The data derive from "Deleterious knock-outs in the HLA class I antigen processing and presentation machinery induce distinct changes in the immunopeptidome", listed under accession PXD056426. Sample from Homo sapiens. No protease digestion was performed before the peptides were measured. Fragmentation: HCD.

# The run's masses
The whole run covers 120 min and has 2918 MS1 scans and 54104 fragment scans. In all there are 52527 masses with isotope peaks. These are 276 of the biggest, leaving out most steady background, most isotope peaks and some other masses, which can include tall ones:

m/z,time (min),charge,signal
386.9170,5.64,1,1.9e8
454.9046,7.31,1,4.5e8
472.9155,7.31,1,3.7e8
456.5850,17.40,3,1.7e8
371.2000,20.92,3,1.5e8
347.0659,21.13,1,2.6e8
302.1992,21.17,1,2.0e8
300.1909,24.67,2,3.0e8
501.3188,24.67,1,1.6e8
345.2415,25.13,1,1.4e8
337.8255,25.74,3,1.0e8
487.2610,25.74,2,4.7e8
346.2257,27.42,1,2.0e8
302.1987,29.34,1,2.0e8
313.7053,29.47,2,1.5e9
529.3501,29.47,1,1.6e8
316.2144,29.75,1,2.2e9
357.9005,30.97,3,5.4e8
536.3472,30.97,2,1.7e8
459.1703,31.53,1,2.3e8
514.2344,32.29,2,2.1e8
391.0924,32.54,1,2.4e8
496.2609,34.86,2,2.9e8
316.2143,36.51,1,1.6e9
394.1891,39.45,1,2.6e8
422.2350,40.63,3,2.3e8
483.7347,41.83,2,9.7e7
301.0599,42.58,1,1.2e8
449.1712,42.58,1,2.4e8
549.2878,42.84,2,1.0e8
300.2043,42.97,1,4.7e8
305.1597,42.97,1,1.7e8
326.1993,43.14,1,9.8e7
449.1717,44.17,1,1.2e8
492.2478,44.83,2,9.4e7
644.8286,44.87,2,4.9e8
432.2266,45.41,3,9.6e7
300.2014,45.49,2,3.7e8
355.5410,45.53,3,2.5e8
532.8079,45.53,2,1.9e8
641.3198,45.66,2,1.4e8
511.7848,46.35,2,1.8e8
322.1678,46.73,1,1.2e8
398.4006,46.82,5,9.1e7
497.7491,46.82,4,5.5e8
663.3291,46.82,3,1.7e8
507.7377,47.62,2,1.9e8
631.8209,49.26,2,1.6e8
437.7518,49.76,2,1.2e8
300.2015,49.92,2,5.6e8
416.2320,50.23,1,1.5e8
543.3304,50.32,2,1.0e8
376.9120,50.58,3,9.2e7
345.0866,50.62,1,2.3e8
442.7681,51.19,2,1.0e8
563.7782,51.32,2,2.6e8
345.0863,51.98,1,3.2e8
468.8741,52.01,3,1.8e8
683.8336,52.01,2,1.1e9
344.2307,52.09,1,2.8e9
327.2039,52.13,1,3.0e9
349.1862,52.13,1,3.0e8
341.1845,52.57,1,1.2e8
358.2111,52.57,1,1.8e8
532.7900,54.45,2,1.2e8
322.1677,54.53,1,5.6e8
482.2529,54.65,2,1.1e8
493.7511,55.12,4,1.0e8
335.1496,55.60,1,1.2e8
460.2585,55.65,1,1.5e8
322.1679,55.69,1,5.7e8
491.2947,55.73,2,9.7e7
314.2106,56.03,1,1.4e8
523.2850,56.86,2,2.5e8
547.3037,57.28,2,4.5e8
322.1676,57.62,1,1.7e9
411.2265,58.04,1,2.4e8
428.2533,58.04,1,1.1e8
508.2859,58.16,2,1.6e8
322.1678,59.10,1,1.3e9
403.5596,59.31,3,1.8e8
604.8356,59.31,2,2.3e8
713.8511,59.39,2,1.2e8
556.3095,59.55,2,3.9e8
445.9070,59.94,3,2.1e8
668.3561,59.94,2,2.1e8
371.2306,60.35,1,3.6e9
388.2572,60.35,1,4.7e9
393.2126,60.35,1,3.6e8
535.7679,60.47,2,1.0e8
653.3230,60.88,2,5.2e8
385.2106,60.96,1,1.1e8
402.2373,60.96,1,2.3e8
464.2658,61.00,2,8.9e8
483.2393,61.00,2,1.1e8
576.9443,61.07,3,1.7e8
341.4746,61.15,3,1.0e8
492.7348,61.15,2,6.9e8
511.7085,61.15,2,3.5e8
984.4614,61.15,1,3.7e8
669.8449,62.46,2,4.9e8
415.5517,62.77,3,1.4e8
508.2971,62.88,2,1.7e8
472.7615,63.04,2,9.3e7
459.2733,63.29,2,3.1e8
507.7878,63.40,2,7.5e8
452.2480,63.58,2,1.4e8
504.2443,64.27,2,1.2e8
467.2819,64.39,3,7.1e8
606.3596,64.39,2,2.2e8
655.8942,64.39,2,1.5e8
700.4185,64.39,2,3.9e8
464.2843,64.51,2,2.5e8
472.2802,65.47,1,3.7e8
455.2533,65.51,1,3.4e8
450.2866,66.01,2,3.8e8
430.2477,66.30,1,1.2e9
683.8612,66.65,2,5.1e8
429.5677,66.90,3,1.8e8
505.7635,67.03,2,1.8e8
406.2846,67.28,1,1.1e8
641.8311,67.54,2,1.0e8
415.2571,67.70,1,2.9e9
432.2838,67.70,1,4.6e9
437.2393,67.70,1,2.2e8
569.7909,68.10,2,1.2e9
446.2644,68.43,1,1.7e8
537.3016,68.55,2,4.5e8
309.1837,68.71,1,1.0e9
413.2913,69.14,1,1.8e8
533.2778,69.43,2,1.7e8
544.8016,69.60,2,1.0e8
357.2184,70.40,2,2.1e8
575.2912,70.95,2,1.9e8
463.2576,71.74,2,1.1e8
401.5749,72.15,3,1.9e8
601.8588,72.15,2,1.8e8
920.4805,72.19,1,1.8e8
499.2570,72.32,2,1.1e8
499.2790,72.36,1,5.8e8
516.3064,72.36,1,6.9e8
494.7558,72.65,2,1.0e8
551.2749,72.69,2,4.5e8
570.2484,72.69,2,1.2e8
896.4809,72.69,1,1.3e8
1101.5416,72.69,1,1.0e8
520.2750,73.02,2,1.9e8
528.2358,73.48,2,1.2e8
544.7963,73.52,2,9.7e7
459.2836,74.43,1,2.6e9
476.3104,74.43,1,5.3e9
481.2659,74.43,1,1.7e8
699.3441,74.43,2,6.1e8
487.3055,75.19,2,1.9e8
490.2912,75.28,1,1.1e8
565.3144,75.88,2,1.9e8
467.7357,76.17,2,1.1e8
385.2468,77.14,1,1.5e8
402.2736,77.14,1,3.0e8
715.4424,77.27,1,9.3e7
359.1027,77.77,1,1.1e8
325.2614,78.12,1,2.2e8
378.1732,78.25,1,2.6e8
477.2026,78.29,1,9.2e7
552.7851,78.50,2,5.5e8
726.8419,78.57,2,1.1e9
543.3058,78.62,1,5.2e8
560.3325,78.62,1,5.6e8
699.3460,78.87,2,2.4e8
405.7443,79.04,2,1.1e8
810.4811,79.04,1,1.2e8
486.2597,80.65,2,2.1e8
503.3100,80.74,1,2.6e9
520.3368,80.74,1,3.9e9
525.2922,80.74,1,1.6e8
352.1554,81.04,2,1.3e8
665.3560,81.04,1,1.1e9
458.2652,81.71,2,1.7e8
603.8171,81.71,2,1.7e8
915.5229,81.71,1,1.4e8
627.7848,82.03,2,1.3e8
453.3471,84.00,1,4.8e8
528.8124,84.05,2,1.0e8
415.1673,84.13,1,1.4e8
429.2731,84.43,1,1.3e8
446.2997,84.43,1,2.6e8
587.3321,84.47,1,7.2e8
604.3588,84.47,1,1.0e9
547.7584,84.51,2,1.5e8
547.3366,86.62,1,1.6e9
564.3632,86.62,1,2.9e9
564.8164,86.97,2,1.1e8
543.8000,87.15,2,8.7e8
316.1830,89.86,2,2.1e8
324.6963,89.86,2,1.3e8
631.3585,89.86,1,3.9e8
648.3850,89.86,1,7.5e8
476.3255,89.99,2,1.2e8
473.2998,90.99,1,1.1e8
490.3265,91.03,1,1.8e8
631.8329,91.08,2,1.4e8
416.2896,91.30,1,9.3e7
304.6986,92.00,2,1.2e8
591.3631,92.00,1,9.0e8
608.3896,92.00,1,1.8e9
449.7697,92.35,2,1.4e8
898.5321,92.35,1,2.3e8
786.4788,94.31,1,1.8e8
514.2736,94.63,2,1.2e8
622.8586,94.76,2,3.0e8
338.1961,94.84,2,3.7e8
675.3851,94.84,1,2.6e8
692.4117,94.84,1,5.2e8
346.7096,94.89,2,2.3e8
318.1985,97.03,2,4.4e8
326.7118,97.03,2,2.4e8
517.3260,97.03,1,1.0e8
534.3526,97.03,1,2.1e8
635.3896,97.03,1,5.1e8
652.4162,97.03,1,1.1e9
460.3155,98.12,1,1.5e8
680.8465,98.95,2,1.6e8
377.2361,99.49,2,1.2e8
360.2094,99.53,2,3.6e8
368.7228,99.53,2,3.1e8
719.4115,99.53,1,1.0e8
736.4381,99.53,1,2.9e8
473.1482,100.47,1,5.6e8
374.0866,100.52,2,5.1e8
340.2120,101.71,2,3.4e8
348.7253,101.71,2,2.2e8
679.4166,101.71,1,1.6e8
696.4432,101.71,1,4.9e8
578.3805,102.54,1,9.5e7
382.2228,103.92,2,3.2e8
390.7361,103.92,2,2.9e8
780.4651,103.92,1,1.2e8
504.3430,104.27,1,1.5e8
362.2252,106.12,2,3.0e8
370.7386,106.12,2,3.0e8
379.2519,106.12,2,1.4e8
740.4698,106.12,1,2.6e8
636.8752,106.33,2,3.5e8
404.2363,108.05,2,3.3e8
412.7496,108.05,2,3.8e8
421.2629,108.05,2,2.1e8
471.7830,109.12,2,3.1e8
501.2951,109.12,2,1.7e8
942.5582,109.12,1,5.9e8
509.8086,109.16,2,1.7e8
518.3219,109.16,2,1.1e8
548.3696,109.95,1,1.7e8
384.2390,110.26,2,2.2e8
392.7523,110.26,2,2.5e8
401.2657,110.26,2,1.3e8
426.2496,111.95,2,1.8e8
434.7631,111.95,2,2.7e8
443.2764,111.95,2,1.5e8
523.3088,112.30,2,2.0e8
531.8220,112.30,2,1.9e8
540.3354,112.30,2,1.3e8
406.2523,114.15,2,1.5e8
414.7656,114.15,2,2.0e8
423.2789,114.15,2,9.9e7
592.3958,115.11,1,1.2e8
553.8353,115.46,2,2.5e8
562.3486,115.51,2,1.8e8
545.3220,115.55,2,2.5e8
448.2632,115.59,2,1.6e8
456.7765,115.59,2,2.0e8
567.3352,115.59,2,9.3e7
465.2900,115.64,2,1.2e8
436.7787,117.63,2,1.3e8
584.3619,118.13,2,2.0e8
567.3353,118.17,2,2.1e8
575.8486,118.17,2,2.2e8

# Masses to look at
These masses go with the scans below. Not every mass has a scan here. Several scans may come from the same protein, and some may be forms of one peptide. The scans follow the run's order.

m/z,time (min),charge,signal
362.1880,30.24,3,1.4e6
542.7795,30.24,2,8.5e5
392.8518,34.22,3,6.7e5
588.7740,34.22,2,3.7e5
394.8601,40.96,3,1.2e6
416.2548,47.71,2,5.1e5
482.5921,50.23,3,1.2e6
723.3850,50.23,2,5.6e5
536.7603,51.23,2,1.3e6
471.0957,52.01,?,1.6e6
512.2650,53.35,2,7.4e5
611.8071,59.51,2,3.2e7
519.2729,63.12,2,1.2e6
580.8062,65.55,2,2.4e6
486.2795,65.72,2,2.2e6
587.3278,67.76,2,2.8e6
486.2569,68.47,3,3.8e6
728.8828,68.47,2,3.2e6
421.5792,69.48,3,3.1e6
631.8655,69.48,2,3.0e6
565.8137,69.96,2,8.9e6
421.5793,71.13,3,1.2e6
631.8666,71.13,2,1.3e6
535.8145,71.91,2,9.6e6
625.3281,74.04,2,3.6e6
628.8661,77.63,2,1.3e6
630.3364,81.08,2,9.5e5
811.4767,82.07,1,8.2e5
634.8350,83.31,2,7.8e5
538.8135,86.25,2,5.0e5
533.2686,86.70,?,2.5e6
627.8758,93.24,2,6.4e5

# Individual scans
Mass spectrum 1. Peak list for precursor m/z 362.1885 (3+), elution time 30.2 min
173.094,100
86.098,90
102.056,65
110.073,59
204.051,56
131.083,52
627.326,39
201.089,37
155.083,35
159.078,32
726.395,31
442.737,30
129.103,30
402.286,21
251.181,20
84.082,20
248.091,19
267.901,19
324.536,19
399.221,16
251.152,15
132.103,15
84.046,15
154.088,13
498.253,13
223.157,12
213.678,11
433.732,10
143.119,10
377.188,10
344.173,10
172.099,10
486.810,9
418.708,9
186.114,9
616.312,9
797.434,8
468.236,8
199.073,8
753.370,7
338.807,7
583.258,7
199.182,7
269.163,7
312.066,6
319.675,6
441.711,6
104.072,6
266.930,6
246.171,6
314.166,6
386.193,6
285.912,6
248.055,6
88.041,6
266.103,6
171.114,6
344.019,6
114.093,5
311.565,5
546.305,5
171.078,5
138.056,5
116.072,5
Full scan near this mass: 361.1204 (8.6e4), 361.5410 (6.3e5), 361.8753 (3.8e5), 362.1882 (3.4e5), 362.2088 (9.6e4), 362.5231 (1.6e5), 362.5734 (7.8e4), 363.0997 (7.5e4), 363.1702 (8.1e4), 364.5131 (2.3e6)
Peptide call: AESAVSRDHL
P(correct): 99%
Source protein: Protein-lysine N-methyltransferase SMYD4 (SMYD4, Q8IYR2)
Fragment matches:
y_1+ 132.10
y_2+ 269.16
y_5+ 627.33
y_5++ 314.17
y_6+ 726.40
y_7+ 797.43
y_7++ 399.22
y_8++ 442.74
b_2+ 201.09
y_1-H2O+ 114.09
y_2-H2O+ 251.15
y_8-H2O++ 433.73
y_9-H2O++ 498.25
a_2+ 173.09
internal SA-CO 131.08
internal AV-CO 143.12
internal SA 159.08
internal AV 171.11
imm. E-H2O 84.05
imm. L/I 86.10
imm. D 88.04
imm. E 102.06
imm. H 110.07

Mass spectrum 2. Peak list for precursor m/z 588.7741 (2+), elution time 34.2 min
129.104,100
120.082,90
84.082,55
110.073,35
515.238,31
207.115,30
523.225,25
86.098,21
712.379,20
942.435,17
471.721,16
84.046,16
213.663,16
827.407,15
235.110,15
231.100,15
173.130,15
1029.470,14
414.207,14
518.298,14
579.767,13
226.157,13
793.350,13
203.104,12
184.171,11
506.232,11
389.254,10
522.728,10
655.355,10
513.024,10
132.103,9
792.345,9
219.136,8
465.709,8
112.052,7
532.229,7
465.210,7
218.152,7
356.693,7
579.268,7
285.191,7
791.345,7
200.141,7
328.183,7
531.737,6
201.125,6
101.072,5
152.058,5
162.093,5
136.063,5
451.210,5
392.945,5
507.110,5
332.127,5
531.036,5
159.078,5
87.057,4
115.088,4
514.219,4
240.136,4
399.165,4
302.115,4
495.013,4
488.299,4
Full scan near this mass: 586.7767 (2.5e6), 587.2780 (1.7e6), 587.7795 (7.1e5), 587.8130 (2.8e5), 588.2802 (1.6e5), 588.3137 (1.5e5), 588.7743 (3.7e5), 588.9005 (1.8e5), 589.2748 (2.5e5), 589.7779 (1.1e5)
Peptide call: FSDDGHERTL
P(correct): 99%
Source protein: Sialate:O-sulfotransferase 1 (WSCD1, Q658N2)
Fragment matches:
y_1+ 132.10
y_3+ 389.25
y_4+ 518.30
y_5+ 655.36
y_5++ 328.18
y_6+ 712.38
y_6++ 356.69
y_7+ 827.41
y_7++ 414.21
y_8+ 942.44
y_8++ 471.72
y_9+ 1029.47
y_9++ 515.24
b_2+ 235.11
b_9++ 523.23
y_9-H2O++ 506.23
b_3-H2O+ 332.13
b_9-H2O++ 514.22
a_2+ 207.12
precursor-H2O++ 579.77
imm. E-H2O 84.05
imm. L/I 86.10
imm. H 110.07
imm. F 120.08

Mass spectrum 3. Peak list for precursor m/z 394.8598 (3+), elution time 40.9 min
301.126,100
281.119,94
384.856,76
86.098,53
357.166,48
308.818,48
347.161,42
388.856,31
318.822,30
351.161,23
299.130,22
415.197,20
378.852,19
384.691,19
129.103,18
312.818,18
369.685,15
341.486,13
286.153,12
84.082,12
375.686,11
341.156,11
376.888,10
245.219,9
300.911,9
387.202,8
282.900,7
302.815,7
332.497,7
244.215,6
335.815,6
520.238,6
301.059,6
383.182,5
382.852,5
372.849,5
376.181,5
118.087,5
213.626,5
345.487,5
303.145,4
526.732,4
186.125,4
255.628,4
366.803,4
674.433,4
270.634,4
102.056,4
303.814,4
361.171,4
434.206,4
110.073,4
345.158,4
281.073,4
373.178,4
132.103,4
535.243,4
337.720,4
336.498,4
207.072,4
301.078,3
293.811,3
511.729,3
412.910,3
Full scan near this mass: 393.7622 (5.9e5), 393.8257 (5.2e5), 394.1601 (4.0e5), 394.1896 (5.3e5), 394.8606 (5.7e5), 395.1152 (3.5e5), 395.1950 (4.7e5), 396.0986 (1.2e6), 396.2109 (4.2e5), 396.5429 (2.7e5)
Peptide call: unknown

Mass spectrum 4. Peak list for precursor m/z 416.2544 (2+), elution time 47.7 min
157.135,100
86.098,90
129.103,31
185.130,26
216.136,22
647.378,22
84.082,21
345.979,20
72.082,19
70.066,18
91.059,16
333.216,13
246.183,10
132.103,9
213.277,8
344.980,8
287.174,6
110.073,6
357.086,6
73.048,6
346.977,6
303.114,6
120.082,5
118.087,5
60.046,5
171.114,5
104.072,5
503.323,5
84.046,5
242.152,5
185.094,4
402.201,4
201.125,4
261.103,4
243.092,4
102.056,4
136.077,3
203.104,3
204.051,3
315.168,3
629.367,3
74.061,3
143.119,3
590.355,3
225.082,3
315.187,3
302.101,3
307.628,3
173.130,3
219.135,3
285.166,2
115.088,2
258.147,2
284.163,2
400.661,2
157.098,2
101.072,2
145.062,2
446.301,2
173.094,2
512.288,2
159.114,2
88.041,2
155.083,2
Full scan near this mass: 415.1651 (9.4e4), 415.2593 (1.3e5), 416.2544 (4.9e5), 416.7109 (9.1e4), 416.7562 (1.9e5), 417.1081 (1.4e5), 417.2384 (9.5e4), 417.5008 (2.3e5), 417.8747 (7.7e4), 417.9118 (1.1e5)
Peptide call: ALGSGISKV
P(correct): 99%
Source protein: Arf-GAP with Rho-GAP domain, ANK repeat and PH domain-containing protein 3 (ARAP3, Q8WWN8)
Fragment matches:
y_1+ 118.09
y_2+ 246.18
y_3+ 333.22
y_4+ 446.30
y_5+ 503.32
y_6+ 590.36
y_7+ 647.38
b_2+ 185.13
b_3+ 242.15
y_7-H2O+ 629.37
y_7-H2O++ 315.19
a_2+ 157.14
internal LG-CO 143.12
internal GS 145.06
internal LG 171.11
internal IS-CO 173.13
internal IS 201.13
internal SK 216.14
internal LGS 258.15
internal LGSG 315.17
imm. S 60.05
imm. V 72.08
imm. K-NH3 84.08
imm. L/I 86.10

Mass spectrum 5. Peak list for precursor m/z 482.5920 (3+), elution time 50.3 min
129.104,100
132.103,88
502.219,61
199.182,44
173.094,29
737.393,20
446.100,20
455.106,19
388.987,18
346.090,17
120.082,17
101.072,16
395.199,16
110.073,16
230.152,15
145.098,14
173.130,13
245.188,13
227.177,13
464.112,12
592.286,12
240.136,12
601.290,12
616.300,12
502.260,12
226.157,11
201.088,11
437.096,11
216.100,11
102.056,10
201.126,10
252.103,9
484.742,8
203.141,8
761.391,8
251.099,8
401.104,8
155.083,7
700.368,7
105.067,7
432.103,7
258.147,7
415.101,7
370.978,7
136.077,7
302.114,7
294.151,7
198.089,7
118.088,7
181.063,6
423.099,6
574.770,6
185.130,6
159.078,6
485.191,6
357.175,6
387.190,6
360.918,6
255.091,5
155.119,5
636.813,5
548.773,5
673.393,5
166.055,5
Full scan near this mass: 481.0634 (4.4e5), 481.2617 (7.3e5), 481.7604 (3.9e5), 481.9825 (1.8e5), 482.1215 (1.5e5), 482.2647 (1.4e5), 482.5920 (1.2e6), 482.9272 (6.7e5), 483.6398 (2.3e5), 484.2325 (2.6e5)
Peptide call: KEEDPKTASQSLL
P(correct): 90%
Source protein: DNA-binding protein SATB1 (SATB1, Q01826)
Fragment matches:
y_1+ 132.10
y_2+ 245.19
b_2+ 258.15
b_3+ 387.19
b_4+ 502.22
b_11++ 601.29
y_2-H2O+ 227.18
b_2-H2O+ 240.14
b_4-NH3+ 485.19
b_9-H2O++ 484.74
b_10-H2O++ 548.77
b_11-H2O++ 592.29
a_2+ 230.15
imm. Q 101.07
imm. E 102.06

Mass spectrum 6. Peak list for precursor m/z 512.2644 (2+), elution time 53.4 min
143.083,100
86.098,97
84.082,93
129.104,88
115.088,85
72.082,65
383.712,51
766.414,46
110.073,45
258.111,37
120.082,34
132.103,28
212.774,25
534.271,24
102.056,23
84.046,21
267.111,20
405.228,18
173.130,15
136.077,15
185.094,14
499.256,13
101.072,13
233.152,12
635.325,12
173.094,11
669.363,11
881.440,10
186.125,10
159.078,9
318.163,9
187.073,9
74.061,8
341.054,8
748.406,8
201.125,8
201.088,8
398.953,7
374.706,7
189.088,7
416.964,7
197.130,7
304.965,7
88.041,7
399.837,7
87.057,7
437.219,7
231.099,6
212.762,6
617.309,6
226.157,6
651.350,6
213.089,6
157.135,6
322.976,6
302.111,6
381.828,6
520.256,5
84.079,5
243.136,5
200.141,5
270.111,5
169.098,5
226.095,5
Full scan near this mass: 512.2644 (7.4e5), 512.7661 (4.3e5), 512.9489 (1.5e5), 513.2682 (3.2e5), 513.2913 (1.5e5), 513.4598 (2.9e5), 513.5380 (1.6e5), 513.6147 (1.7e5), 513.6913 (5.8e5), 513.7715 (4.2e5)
Peptide call: AADPGLHETL
P(correct): 99%
Source protein: Protein HGH1 homolog (HGH1, Q9BTY7)
Fragment matches:
y_1+ 132.10
y_2+ 233.15
y_4+ 499.26
y_6+ 669.36
y_7+ 766.41
y_7++ 383.71
y_8+ 881.44
b_2+ 143.08
b_3+ 258.11
y_6-H2O+ 651.35
y_7-H2O+ 748.41
y_7-H2O++ 374.71
a_2+ 115.09
internal AD-CO 159.08
internal DP-CO 185.09
internal AD 187.07
internal DP 213.09
internal ET 231.10
internal HE 267.11
internal DPG 270.11
internal PGLH 405.23
internal GLHE 437.22
internal PGLHE 534.27
internal PGLHET 635.33
imm. T 74.06
imm. E-H2O 84.05
imm. L/I 86.10
imm. D 88.04
imm. E 102.06
imm. H 110.07

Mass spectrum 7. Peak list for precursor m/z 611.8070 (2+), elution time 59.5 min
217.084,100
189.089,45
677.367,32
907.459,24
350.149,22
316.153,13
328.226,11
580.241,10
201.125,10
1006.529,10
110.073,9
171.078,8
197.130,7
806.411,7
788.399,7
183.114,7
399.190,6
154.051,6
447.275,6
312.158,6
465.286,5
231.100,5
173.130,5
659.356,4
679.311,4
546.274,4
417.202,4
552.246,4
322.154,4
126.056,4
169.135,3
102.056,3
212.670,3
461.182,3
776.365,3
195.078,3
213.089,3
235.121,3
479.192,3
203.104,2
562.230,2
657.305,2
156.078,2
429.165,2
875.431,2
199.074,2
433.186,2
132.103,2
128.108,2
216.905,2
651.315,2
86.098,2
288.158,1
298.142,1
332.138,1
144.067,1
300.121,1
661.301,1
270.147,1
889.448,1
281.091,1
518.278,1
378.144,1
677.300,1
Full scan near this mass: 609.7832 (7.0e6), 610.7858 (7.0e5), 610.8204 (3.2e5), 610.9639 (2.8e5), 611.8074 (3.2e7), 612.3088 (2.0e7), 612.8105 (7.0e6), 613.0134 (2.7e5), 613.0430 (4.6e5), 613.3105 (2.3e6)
Peptide call: SEVTEPDHPVL
P(correct): 99%
Source protein: Zinc finger and BTB domain-containing protein 2 (ZBTB2, Q8N680)
Fragment matches:
y_1+ 132.10
y_3+ 328.23
y_4+ 465.29
y_6+ 677.37
y_7+ 806.41
y_8+ 907.46
y_9+ 1006.53
b_2+ 217.08
b_3+ 316.15
b_4+ 417.20
y_4-H2O+ 447.28
y_6-H2O+ 659.36
y_7-H2O+ 788.40
y_8-H2O+ 889.45
b_2-H2O+ 199.07
b_3-H2O+ 298.14
b_4-H2O+ 399.19
a_2+ 189.09
a_3+ 288.16
internal PV-CO 169.14
internal VT-CO 173.13
internal VT-H2O 183.11
internal PV 197.13
internal VT 201.13
internal TE-CO 203.10
internal PD 213.09
internal TE 231.10
internal HP 235.12
internal PDH 350.15
internal EPDH 479.19
internal PDHPV 546.27
imm. L/I 86.10
imm. E 102.06
imm. H 110.07

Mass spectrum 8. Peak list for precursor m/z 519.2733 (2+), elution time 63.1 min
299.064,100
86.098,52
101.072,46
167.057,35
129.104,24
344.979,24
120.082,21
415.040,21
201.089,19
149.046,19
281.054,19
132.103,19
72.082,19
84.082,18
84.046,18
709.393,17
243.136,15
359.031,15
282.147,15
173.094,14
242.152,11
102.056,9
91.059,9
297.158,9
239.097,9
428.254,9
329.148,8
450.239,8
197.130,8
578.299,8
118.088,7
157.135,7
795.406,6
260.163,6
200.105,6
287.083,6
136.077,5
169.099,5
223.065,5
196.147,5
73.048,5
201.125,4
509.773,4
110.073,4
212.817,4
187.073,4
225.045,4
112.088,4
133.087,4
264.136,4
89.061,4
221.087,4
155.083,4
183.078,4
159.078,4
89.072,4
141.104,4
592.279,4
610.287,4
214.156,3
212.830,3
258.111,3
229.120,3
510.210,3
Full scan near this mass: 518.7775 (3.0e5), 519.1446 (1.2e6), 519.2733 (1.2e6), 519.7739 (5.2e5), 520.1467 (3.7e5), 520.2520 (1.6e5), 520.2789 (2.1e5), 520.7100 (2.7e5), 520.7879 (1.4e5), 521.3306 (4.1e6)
Peptide call: AEQPPSPAQL
P(correct): 99%
Source protein: DNA-binding protein SATB1 (SATB1, Q01826)
Fragment matches:
y_1+ 132.10
y_2+ 260.16
y_4+ 428.25
y_7+ 709.39
b_2+ 201.09
b_3+ 329.15
b_6+ 610.29
y_2-H2O+ 242.15
y_2-NH3+ 243.14
b_2-H2O+ 183.08
b_6-H2O+ 592.28
a_2+ 173.09
internal PPS-H2O 264.14
internal PPS 282.15
internal PAQ 297.16
internal PPSPA 450.24
internal PPSPAQ 578.30
imm. E-H2O 84.05
imm. L/I 86.10
imm. Q 101.07
imm. E 102.06

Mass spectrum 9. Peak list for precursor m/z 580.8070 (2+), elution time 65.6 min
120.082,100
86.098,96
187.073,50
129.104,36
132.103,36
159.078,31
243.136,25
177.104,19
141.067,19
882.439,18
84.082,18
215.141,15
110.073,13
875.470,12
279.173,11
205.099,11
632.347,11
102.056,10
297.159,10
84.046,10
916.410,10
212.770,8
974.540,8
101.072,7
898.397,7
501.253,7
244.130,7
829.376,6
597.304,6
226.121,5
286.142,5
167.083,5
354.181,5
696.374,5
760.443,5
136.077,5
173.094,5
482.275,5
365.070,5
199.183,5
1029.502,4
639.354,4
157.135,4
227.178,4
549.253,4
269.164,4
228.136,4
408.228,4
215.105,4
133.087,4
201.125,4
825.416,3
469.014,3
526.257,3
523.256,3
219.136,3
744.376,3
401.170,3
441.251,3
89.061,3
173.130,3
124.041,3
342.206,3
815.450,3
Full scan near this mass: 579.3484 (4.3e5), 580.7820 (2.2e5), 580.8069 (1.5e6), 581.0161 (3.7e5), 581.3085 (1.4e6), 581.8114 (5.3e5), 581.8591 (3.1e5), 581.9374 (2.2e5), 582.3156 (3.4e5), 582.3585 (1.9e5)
Peptide call: GEVDKPAQGFL
P(correct): 99%
Source protein: Putative FERM domain-containing protein FRMD8P1 (FRMD8P1, Q9BZ68) (or a close relative)
Fragment matches:
y_1+ 132.10
y_2+ 279.17
y_6+ 632.35
y_7+ 760.44
y_8+ 875.47
y_9+ 974.54
b_2+ 187.07
b_3+ 286.14
b_4+ 401.17
b_8+ 825.42
b_9+ 882.44
b_10+ 1029.50
a_2+ 159.08
internal GF-CO 177.10
internal GF 205.10
internal VD 215.11
internal DK 244.13
internal PAQ 297.16
internal PAQG 354.18
internal PAQGF 501.25
imm. E-H2O 84.05
imm. K-NH3 84.08
imm. L/I 86.10
imm. Q 101.07
imm. E 102.06
imm. F 120.08

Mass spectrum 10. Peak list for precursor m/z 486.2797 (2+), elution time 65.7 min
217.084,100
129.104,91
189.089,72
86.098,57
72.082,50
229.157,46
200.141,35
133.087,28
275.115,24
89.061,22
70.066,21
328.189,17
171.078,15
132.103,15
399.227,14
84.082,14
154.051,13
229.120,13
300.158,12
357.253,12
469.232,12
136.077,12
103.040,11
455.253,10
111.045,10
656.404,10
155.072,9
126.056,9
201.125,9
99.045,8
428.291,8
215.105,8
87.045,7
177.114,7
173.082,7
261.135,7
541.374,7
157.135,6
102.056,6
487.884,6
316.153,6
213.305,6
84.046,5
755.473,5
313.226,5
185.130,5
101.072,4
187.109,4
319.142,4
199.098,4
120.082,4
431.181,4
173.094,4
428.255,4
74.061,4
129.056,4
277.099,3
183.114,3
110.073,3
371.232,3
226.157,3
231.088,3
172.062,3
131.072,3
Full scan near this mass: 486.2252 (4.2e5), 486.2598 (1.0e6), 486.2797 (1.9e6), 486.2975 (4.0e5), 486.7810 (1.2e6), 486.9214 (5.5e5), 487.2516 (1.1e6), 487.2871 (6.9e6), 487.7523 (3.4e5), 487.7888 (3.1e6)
Peptide call: SEVDLAKPL
P(correct): 99%
Source protein: Programmed cell death 6-interacting protein (PDCD6IP, Q8WUM4)
Fragment matches:
y_1+ 132.10
y_2+ 229.16
y_3+ 357.25
y_4+ 428.29
y_5+ 541.37
y_6+ 656.40
y_7+ 755.47
b_2+ 217.08
b_3+ 316.15
b_4+ 431.18
a_2+ 189.09
internal LA-CO 157.14
internal LA 185.13
internal VD-CO 187.11
internal AK 200.14
internal EV-CO 201.13
internal VD 215.11
internal KP 226.16
internal EV 229.12
internal DLA 300.16
internal LAK 313.23
internal VDL 328.19
internal VDLA 399.23
internal DLAK 428.26
imm. P 70.07
imm. V 72.08
imm. E-H2O 84.05
imm. K-NH3 84.08
imm. L/I 86.10
imm. E 102.06

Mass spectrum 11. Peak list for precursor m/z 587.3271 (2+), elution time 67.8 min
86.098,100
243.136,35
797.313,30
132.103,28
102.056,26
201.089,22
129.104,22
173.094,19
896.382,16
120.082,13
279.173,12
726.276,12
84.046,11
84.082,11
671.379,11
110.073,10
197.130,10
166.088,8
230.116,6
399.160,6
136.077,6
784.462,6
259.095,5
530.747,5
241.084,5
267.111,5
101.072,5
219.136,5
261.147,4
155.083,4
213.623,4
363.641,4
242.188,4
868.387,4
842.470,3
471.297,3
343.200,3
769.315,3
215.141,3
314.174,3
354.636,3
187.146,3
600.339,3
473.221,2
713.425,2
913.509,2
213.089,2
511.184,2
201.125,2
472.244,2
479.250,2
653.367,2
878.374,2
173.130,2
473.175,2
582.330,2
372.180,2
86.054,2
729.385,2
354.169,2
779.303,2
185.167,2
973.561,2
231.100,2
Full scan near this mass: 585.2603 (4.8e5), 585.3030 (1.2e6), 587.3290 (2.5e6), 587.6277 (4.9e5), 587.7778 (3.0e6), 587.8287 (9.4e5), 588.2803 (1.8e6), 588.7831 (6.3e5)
Peptide call: AELKTQIEEL
P(correct): 99%
Source protein: Jun dimerization protein 2 (JDP2, Q8WYK2)
Fragment matches:
y_1+ 132.10
y_2+ 261.15
y_8+ 973.56
b_2+ 201.09
b_3+ 314.17
b_6+ 671.38
b_7+ 784.46
b_8+ 913.51
y_2-H2O+ 243.14
y_3-H2O+ 372.18
y_7-H2O+ 842.47
b_6-H2O+ 653.37
a_2+ 173.09
internal TQ 230.12
internal EE-CO 231.10
internal EE-H2O 241.08
internal LK 242.19
internal EE 259.10
internal TQI 343.20
internal LKTQ 471.30
internal TQIE 472.24
imm. E-H2O 84.05
imm. K-NH3 84.08
imm. L/I 86.10
imm. Q 101.07
imm. E 102.06
Likely interfering peptide: HEEDTNAVIF (2+, m/z 587.78): y_1+ 166.09, b_2+ 267.11, y_2+ 279.17, b_4+ 511.18, b_6+ 726.28, b_7+ 797.31, b_8+ 896.38

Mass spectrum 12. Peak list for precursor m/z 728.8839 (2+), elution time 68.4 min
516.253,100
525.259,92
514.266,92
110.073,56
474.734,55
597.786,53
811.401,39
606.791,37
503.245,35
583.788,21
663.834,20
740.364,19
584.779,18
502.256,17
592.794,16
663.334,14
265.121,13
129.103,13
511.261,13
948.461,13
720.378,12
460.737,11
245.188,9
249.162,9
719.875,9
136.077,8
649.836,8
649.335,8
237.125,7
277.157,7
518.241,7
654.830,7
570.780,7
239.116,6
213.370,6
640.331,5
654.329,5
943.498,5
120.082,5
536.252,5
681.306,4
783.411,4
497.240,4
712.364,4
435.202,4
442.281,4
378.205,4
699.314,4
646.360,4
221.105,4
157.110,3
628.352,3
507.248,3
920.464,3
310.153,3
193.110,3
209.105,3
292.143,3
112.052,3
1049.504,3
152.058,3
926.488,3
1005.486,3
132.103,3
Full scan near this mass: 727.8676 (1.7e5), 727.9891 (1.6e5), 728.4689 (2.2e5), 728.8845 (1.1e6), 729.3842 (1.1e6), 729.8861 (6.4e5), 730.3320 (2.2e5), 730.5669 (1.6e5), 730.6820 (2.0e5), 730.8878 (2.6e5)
Peptide call: RELDPEAHTYIL
P(correct): 99%
Source protein: Melanoma-associated antigen E1 (MAGEE1, Q9HCI5)
Fragment matches:
y_1+ 132.10
y_2+ 245.19
y_5+ 646.36
y_8+ 943.50
b_4+ 514.27
b_6+ 740.36
b_7+ 811.40
b_8+ 948.46
b_8++ 474.73
b_9+ 1049.50
b_9++ 525.26
b_10++ 606.79
b_11++ 663.33
y_5-H2O+ 628.35
b_4-NH3+ 497.24
b_9-H2O++ 516.25
b_10-H2O++ 597.79
b_11-H2O++ 654.33
a_6+ 712.36
a_7+ 783.41
a_8+ 920.46
precursor-H2O++ 719.88
internal AH 209.11
internal HT-H2O 221.11
internal TY-CO 237.13
internal HT 239.12
internal YI-CO 249.16
internal TY 265.12
internal YI 277.16
internal AHT-H2O 292.14
internal AHT 310.15
internal TYI 378.21
internal PEAH 435.20
internal PEAHT 536.25
internal PEAHTY 699.31
imm. H 110.07
imm. Y 136.08
b_11-H2O++ isotope 654.83
b_11++ isotope 663.83
precursor-H2O++ isotope 720.38

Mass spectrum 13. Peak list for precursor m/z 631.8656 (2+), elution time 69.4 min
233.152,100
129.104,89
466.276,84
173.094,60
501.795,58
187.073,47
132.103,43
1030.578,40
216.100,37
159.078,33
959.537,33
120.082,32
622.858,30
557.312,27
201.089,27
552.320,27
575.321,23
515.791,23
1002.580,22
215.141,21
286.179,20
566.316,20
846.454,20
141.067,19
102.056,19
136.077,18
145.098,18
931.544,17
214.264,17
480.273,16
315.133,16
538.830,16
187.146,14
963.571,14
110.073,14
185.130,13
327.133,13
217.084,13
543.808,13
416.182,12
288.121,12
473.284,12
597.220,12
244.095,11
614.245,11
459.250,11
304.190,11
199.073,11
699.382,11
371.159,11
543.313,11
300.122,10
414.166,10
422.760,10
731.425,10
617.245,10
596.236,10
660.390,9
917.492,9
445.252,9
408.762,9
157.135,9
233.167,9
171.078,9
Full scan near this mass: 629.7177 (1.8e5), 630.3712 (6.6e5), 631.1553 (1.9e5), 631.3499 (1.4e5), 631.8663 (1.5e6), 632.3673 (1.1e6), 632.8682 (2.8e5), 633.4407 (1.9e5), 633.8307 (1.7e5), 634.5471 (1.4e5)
Peptide call: GEIKRDFIATL
P(correct): 99%
Source protein: Microtubule-associated protein 4 (MAP4, P27816)
Fragment matches:
y_1+ 132.10
y_2+ 233.15
y_3+ 304.19
y_8+ 963.57
y_9++ 538.83
b_2+ 187.07
b_6+ 699.38
b_7+ 846.45
b_8+ 959.54
b_8++ 480.27
b_9+ 1030.58
b_9++ 515.79
b_10++ 566.32
y_2-H2O+ 215.14
y_3-H2O+ 286.18
y_8-H2O++ 473.28
b_10-H2O++ 557.31
a_2+ 159.08
a_8+ 931.54
a_9+ 1002.58
precursor-H2O++ 622.86
imm. E 102.06
imm. F 120.08

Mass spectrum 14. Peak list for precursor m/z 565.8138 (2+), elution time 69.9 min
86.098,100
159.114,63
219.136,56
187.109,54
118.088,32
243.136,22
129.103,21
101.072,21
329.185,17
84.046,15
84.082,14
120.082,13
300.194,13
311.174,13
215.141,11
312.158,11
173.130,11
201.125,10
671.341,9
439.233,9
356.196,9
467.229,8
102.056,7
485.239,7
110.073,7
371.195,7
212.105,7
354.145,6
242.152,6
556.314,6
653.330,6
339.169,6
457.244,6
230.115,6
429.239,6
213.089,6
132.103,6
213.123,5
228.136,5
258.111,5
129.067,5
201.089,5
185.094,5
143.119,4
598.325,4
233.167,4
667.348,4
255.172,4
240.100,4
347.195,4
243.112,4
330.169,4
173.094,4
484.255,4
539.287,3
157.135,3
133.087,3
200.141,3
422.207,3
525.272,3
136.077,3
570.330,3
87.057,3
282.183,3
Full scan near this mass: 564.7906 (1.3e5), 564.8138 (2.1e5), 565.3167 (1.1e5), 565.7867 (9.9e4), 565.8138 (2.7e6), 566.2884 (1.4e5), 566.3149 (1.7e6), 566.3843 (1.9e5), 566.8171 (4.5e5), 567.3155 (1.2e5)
Peptide call: SVIEQGGIQTV
P(correct): 95%
Source protein: Programmed cell death 6-interacting protein (PDCD6IP, Q8WUM4)
Fragment matches:
y_1+ 118.09
y_2+ 219.14
y_3+ 347.20
b_2+ 187.11
b_3+ 300.19
b_4+ 429.24
b_7+ 671.34
y_2-H2O+ 201.13
y_3-H2O+ 329.19
y_3-NH3+ 330.17
y_6-H2O+ 556.31
b_3-H2O+ 282.18
b_5-H2O+ 539.29
b_7-H2O+ 653.33
a_2+ 159.11
internal QT-H2O 212.11
internal IE-CO 215.14
internal GGI 228.14
internal QT 230.12
internal EQ-H2O 240.10
internal IQ 242.15
internal QGG 243.11
internal IE 243.14
internal EQ 258.11
internal QGGI 356.20
internal IEQ 371.20
imm. E-H2O 84.05
imm. L/I 86.10
imm. Q 101.07
imm. E 102.06

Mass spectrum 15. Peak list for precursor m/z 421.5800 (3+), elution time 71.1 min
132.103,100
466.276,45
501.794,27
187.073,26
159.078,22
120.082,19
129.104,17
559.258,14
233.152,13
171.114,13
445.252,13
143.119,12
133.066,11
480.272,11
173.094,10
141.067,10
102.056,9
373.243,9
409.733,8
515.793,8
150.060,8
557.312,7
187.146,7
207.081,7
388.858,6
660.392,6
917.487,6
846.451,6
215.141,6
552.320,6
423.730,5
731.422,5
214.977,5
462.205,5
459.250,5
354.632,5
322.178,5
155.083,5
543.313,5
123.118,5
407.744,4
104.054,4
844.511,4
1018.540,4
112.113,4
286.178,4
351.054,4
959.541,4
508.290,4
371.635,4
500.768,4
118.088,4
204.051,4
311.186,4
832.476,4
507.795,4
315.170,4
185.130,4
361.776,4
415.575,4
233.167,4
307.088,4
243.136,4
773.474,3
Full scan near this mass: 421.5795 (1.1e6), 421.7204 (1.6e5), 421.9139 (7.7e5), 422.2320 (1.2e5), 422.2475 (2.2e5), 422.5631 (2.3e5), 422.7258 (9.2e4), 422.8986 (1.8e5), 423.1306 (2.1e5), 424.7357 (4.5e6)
Same neutral mass as scan 13, at another charge, but 2 min later. Shared peaks include scan 13's b_2+, b_7+, b_8+, b_8++, b_9++, y_1+ and y_2+.
Peptide call: GEIKRDFIATL
P(correct): 99%
Source protein: Microtubule-associated protein 4 (MAP4, P27816)
Fragment matches:
y_1+ 132.10
y_2+ 233.15
b_2+ 187.07
b_7+ 846.45
b_7++ 423.73
b_8+ 959.54
b_8++ 480.27
b_9++ 515.79
y_2-H2O+ 215.14
y_3-H2O+ 286.18
b_10-H2O++ 557.31
a_2+ 159.08
precursor-H2O+++ 415.58
internal AT-H2O 155.08
internal AT 173.09
internal IA 185.13
internal EI 243.14
imm. E 102.06
imm. F 120.08

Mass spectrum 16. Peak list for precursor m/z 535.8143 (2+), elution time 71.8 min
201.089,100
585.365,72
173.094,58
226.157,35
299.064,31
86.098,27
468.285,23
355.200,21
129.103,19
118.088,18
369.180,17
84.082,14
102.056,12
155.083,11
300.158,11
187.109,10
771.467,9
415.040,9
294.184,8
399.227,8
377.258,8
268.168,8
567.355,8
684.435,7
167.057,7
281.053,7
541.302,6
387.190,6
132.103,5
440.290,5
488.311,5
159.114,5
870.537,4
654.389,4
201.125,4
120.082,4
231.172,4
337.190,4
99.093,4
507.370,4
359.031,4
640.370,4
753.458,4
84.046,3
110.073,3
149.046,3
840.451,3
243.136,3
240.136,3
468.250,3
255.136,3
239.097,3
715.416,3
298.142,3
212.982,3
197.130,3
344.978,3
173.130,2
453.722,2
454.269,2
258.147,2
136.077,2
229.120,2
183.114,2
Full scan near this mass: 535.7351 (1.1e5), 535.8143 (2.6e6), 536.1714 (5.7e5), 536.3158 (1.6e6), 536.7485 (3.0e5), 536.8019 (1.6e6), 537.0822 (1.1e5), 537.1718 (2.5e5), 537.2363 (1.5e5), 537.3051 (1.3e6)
Peptide call: AEVSVPKELV
P(correct): 99%
Source protein: Leukotriene A-4 hydrolase (LTA4H, P09960)
Fragment matches:
y_1+ 118.09
y_2+ 231.17
y_4+ 488.31
y_5+ 585.37
y_6+ 684.44
y_7+ 771.47
y_8+ 870.54
b_2+ 201.09
b_3+ 300.16
b_4+ 387.19
b_8+ 840.45
y_5-H2O+ 567.36
y_7-H2O+ 753.46
b_4-H2O+ 369.18
b_5-H2O+ 468.25
a_2+ 173.09
internal VS-CO 159.11
internal VS 187.11
internal VP 197.13
internal EV-CO 201.13
internal PK 226.16
internal EV 229.12
internal KE-H2O 240.14
internal EL 243.14
internal KE 258.15
internal PKE-H2O 337.19
internal PKE 355.20
internal VPKE 454.27
internal PKEL 468.29
imm. E-H2O 84.05
imm. K-NH3 84.08
imm. L/I 86.10
imm. E 102.06

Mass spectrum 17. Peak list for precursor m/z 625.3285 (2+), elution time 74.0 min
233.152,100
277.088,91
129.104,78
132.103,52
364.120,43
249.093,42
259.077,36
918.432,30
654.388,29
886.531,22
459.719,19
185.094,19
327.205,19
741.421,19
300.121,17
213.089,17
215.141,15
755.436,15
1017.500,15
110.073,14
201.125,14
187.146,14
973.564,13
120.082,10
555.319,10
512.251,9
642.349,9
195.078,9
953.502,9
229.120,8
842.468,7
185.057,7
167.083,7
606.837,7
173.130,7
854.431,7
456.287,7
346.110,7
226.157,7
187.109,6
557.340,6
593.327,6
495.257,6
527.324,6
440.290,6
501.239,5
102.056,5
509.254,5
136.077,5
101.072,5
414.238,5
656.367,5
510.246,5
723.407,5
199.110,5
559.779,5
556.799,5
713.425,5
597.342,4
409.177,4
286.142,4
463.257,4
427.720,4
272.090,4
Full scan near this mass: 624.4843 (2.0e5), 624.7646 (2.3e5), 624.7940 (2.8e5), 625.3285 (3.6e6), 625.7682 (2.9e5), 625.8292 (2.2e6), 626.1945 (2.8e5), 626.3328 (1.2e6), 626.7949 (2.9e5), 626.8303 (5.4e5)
Peptide call: M(+15.99)ESPTKLDVTL
P(correct): 99%
Source protein: Microtubule-associated protein 4 (MAP4, P27816)
Fragment matches:
y_1+ 132.10
y_2+ 233.15
y_8+ 886.53
y_9+ 973.56
b_2+ 277.09
b_3+ 364.12
b_8+ 918.43
b_8++ 459.72
b_9+ 1017.50
b_9++ 509.25
b_10++ 559.78
y_2-H2O+ 215.14
b_2-CH4SO+ 213.09
b_2-H2O+ 259.08
b_3-CH4SO+ 300.12
b_3-H2O+ 346.11
b_8-CH4SO+ 854.43
b_9-CH4SO+ 953.50
a_2+ 249.09
precursor-CH4SO++ 593.33
internal SP-H2O 167.08
internal VT-CO 173.13
internal SP 185.09
internal PT 199.11
internal VT 201.13
internal LD 229.12
internal SPT 286.14
internal PTK 327.21
internal SPTK 414.24
internal PTKL 440.29
internal KLDV 456.29
internal PTKLD 555.32
internal PTKLDV 654.39
imm. E 102.06

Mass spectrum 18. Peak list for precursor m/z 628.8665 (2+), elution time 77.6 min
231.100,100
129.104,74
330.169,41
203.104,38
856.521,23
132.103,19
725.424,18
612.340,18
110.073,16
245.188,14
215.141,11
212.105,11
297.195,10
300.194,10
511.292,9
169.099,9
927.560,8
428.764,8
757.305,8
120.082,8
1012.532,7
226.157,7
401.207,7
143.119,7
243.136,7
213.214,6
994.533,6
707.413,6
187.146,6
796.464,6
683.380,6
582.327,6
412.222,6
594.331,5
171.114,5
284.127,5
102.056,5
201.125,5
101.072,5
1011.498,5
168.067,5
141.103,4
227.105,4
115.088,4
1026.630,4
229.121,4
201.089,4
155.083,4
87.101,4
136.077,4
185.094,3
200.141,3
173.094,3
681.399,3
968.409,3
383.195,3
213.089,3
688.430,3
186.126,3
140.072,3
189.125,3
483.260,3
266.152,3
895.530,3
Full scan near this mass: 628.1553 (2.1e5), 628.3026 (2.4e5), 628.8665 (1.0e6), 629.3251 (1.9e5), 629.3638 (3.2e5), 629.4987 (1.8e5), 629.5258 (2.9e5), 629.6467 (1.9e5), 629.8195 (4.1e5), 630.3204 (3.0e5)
Peptide call: TEVAPAKDVTLL
P(correct): 99%
Source protein: Microtubule-associated protein 4 (MAP4, P27816)
Fragment matches:
y_1+ 132.10
y_2+ 245.19
y_6+ 688.43
y_8+ 856.52
y_8++ 428.76
y_9+ 927.56
y_10+ 1026.63
b_2+ 231.10
b_3+ 330.17
b_4+ 401.21
b_10+ 1012.53
b_2-H2O+ 213.09
b_4-H2O+ 383.20
b_10-H2O+ 994.53
a_2+ 203.10
internal AP-CO 141.10
internal VA-CO 143.12
internal AP 169.10
internal VA 171.11
internal TL-CO 187.15
internal AK 200.14
internal VT 201.13
internal TL 215.14
internal EV 229.12
internal PAK 297.20
internal PAKD 412.22
internal PAKDV 511.29
internal PAKDVT 612.34
imm. E 102.06

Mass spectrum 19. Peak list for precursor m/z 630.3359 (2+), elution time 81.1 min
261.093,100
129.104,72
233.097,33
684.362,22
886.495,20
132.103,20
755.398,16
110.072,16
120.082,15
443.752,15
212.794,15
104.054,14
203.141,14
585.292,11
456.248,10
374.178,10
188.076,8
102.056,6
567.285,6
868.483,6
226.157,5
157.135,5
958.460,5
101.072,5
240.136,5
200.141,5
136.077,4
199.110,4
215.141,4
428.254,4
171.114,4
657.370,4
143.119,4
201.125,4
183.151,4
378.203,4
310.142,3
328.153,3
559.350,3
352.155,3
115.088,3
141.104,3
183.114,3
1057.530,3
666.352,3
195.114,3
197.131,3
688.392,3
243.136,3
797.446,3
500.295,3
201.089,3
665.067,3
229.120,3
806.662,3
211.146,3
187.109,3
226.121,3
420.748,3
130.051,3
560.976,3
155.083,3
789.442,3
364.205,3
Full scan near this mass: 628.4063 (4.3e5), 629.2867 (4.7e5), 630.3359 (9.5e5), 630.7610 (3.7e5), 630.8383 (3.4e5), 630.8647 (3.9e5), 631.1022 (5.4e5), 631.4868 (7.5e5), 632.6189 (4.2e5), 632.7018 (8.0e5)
Peptide call: MELPTEKEVAL
P(correct): 99%
Source protein: Microtubule-associated protein 4 (MAP4, P27816)
Fragment matches:
y_1+ 132.10
y_2+ 203.14
y_5+ 559.35
y_6+ 688.39
y_7+ 789.44
y_8+ 886.50
y_8++ 443.75
y_9++ 500.30
b_2+ 261.09
b_3+ 374.18
b_8+ 958.46
b_9+ 1057.53
y_8-H2O+ 868.48
a_2+ 233.10
internal VA-CO 143.12
internal VA 171.11
internal LP-CO 183.15
internal PT 199.11
internal EV-CO 201.13
internal LP 211.15
internal EL-CO 215.14
internal EV 229.12
internal EL 243.14
internal PTE-H2O 310.14
internal PTE 328.15
internal KEVA 428.25
internal PTEK 456.25
internal PTEKE 585.29
internal PTEKEV 684.36
imm. E 102.06
imm. M 104.05

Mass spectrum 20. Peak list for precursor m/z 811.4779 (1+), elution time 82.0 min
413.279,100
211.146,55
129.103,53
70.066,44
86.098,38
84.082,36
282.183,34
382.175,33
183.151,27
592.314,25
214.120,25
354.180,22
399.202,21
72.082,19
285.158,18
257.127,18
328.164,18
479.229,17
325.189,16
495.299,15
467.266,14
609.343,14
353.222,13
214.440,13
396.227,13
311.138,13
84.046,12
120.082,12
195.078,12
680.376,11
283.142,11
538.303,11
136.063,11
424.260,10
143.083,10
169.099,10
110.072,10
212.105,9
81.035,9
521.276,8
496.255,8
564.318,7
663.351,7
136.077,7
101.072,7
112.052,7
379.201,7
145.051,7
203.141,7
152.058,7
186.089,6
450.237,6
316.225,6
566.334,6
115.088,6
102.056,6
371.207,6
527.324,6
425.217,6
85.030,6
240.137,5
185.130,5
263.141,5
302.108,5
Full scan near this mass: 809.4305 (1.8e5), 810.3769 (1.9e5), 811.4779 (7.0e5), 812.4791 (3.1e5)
Peptide call: AAAANPLAL
P(correct): 99%
Source protein: Chromodomain-helicase-DNA-binding protein 9 (CHD9, Q3L8U1)
Fragment matches:
y_2+ 203.14
y_3+ 316.23
y_4+ 413.28
y_5+ 527.32
b_2+ 143.08
b_3+ 214.12
b_4+ 285.16
b_5+ 399.20
b_6+ 496.26
b_7+ 609.34
b_8+ 680.38
y_2-H2O+ 185.13
b_5-NH3+ 382.18
b_6-NH3+ 479.23
b_7-NH3+ 592.31
b_8-NH3+ 663.35
a_2+ 115.09
a_5+ 371.21
internal AAN 257.13
internal PLA 282.18
internal ANP 283.14
internal NPL 325.19
internal AAAN 328.16
internal AANP 354.18
internal ANPL 396.23
imm. P 70.07
imm. L/I 86.10

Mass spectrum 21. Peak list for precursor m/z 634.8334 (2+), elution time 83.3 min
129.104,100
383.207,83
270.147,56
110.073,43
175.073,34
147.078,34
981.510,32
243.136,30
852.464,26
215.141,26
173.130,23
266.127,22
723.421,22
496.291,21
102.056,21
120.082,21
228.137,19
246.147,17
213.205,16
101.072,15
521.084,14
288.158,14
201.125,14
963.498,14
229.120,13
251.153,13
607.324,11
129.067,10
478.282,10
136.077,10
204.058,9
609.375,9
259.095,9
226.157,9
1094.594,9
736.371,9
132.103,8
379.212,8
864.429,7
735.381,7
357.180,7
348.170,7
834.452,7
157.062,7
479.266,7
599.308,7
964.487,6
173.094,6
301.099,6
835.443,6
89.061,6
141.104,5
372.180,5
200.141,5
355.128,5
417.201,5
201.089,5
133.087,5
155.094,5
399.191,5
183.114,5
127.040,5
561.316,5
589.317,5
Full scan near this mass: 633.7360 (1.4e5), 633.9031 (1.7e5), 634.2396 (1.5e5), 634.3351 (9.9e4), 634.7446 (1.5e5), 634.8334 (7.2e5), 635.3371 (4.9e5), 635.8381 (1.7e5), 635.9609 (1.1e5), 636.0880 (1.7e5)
Peptide call: SSLEENLLHQV
P(correct): 99%
Source protein: Chromodomain-helicase-DNA-binding protein 9 (CHD9, Q3L8U1)
Fragment matches:
y_2+ 246.15
y_3+ 383.21
y_4+ 496.29
y_5+ 609.38
y_6+ 723.42
y_7+ 852.46
y_8+ 981.51
y_9+ 1094.59
b_2+ 175.07
b_3+ 288.16
b_4+ 417.20
y_2-H2O+ 228.14
y_2-NH3+ 229.12
y_4-H2O+ 478.28
y_4-NH3+ 479.27
y_7-H2O+ 834.45
y_7-NH3+ 835.44
y_8-H2O+ 963.50
y_8-NH3+ 964.49
b_2-H2O+ 157.06
b_3-H2O+ 270.15
b_4-H2O+ 399.19
a_2+ 147.08
internal SL-CO 173.13
internal SL-H2O 183.11
internal SL 201.13
internal LE-CO 215.14
internal LE 243.14
internal LH 251.15
internal EE 259.10
internal HQ 266.13
internal ENL 357.18
internal LEE 372.18
internal LHQ 379.21
imm. Q 101.07
imm. E 102.06
imm. H 110.07

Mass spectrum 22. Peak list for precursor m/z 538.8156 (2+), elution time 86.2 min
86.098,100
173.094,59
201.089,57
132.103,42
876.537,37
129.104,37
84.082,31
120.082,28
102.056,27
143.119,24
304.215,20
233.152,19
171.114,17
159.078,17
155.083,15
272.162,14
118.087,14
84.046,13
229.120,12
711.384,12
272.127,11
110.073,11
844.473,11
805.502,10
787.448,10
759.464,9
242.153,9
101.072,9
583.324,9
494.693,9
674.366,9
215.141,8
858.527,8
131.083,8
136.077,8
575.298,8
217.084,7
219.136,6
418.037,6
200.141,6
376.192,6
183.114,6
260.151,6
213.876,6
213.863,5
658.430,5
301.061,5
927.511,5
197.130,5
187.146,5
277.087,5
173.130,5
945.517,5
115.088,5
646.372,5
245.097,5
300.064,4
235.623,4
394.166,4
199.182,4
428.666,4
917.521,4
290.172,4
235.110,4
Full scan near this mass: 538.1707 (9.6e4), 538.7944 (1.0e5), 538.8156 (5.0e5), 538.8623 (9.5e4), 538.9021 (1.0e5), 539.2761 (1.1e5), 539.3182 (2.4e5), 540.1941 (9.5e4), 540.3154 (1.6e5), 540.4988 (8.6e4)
Peptide call: AEAFRVIGTL
P(correct): 99%
Source protein: Ran GTPase-activating protein 1 (RANGAP1, P46060)
Fragment matches:
y_1+ 132.10
y_2+ 233.15
y_3+ 290.17
y_6+ 658.43
y_7+ 805.50
y_8+ 876.54
b_2+ 201.09
b_3+ 272.13
b_5+ 575.30
b_6+ 674.37
b_7+ 787.45
b_8+ 844.47
b_9+ 945.52
y_2-H2O+ 215.14
y_3-H2O+ 272.16
y_8-H2O+ 858.53
b_9-H2O+ 927.51
a_2+ 173.09
a_6+ 646.37
a_7+ 759.46
a_9+ 917.52
internal GT-CO 131.08
internal IG-CO 143.12
internal GT 159.08
internal IG 171.11
imm. E-H2O 84.05
imm. L/I 86.10
imm. E 102.06
imm. F 120.08

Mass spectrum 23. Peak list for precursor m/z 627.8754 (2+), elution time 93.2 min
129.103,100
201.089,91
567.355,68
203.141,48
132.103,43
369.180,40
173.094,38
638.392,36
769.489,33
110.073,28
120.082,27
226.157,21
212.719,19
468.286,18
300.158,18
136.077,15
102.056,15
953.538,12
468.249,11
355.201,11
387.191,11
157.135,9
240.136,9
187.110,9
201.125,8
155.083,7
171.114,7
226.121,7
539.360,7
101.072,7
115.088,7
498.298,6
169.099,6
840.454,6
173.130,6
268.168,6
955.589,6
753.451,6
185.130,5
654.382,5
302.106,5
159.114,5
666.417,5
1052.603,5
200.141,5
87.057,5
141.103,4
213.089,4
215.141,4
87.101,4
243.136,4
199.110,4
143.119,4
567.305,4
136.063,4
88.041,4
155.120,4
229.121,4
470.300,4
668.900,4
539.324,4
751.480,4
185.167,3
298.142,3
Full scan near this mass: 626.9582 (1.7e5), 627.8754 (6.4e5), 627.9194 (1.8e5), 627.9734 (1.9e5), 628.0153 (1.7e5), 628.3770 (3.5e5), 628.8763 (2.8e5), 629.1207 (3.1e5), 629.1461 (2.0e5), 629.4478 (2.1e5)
Compared with scan 16, this peptide measures about 184.12 Da heavier. The peaks in common include scan 16's b_2+, b_3+, b_4+ and b_8+. Shifted by that mass: scan 16's y_5+ to 769.49 (y_7+ here), y_7+ to 955.59 (y_9+ here).
Peptide call: AEVSVPKELVAL
P(correct): 99%
Source protein: Leukotriene A-4 hydrolase (LTA4H, P09960)
Fragment matches:
y_1+ 132.10
y_2+ 203.14
y_7+ 769.49
y_9+ 955.59
b_2+ 201.09
b_3+ 300.16
b_4+ 387.19
b_8+ 840.45
b_9+ 953.54
b_10+ 1052.60
y_2-H2O+ 185.13
y_7-H2O+ 751.48
b_4-H2O+ 369.18
b_5-H2O+ 468.25
a_2+ 173.09
internal PKE 355.20
internal PKEL 468.29
internal KELV 470.30
internal PKELV 567.36
internal PKELVA 638.39
imm. E 102.06

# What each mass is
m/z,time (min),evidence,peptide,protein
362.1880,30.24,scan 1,AESAVSRDHL,SMYD4
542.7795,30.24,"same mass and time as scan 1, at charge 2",AESAVSRDHL,SMYD4
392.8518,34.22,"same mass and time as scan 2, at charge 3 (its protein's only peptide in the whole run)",FSDDGHERTL,WSCD1 (rests on one peptide)
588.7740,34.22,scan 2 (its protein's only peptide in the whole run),FSDDGHERTL,WSCD1 (rests on one peptide)
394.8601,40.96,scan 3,not assigned,-
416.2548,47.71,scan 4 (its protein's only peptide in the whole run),ALGSGISKV,ARAP3 (rests on one peptide)
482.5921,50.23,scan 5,KEEDPKTASQSLL,SATB1
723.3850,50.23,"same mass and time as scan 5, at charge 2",KEEDPKTASQSLL,SATB1
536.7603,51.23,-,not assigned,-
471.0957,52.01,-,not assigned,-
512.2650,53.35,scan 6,AADPGLHETL,HGH1
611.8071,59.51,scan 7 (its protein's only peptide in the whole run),SEVTEPDHPVL,ZBTB2 (rests on one peptide)
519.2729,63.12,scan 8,AEQPPSPAQL,SATB1
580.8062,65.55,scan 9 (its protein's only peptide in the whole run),GEVDKPAQGFL,FRMD8P1 (or a close relative) (rests on one peptide)
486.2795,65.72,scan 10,SEVDLAKPL,PDCD6IP
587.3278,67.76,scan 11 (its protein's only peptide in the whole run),AELKTQIEEL,JDP2 (rests on one peptide)
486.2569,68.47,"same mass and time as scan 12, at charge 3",RELDPEAHTYIL,MAGEE1
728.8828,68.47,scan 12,RELDPEAHTYIL,MAGEE1
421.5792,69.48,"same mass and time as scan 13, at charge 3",GEIKRDFIATL,MAP4
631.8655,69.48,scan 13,GEIKRDFIATL,MAP4
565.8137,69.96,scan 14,SVIEQGGIQTV,PDCD6IP
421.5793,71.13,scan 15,GEIKRDFIATL,MAP4
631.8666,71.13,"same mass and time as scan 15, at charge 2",GEIKRDFIATL,MAP4
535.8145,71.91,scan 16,AEVSVPKELV,LTA4H
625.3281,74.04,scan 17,M(+15.99)ESPTKLDVTL,MAP4
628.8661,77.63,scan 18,TEVAPAKDVTLL,MAP4
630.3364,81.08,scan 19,MELPTEKEVAL,MAP4
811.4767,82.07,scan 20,AAAANPLAL,CHD9
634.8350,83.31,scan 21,SSLEENLLHQV,CHD9
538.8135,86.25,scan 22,AEAFRVIGTL,RANGAP1
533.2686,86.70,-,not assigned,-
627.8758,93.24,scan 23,AEVSVPKELVAL,LTA4H

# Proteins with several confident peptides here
- Scans 5 and 8: 2 peptides of DNA-binding protein SATB1 (SATB1, Q01826). These scans cover residues 279-288 and 411-423 of its 763 residues.
- Scans 10 and 14: 2 peptides of Programmed cell death 6-interacting protein (PDCD6IP, Q8WUM4). These scans cover residues 13-21 and 423-433 of its 868 residues.
- Scans 13, 15, 17, 18 and 19: 4 peptides of Microtubule-associated protein 4 (MAP4, P27816). These scans cover residues 19-29, 278-288, 306-316 and 340-351 of its 1152 residues.
- Scans 16 and 23: 2 peptides of Leukotriene A-4 hydrolase (LTA4H, P09960). These scans cover residues 159-170 of its 611 residues.
- Scans 20 and 21: 2 peptides of Chromodomain-helicase-DNA-binding protein 9 (CHD9, Q3L8U1). These scans cover residues 384-394 and 2785-2793 of its 2897 residues.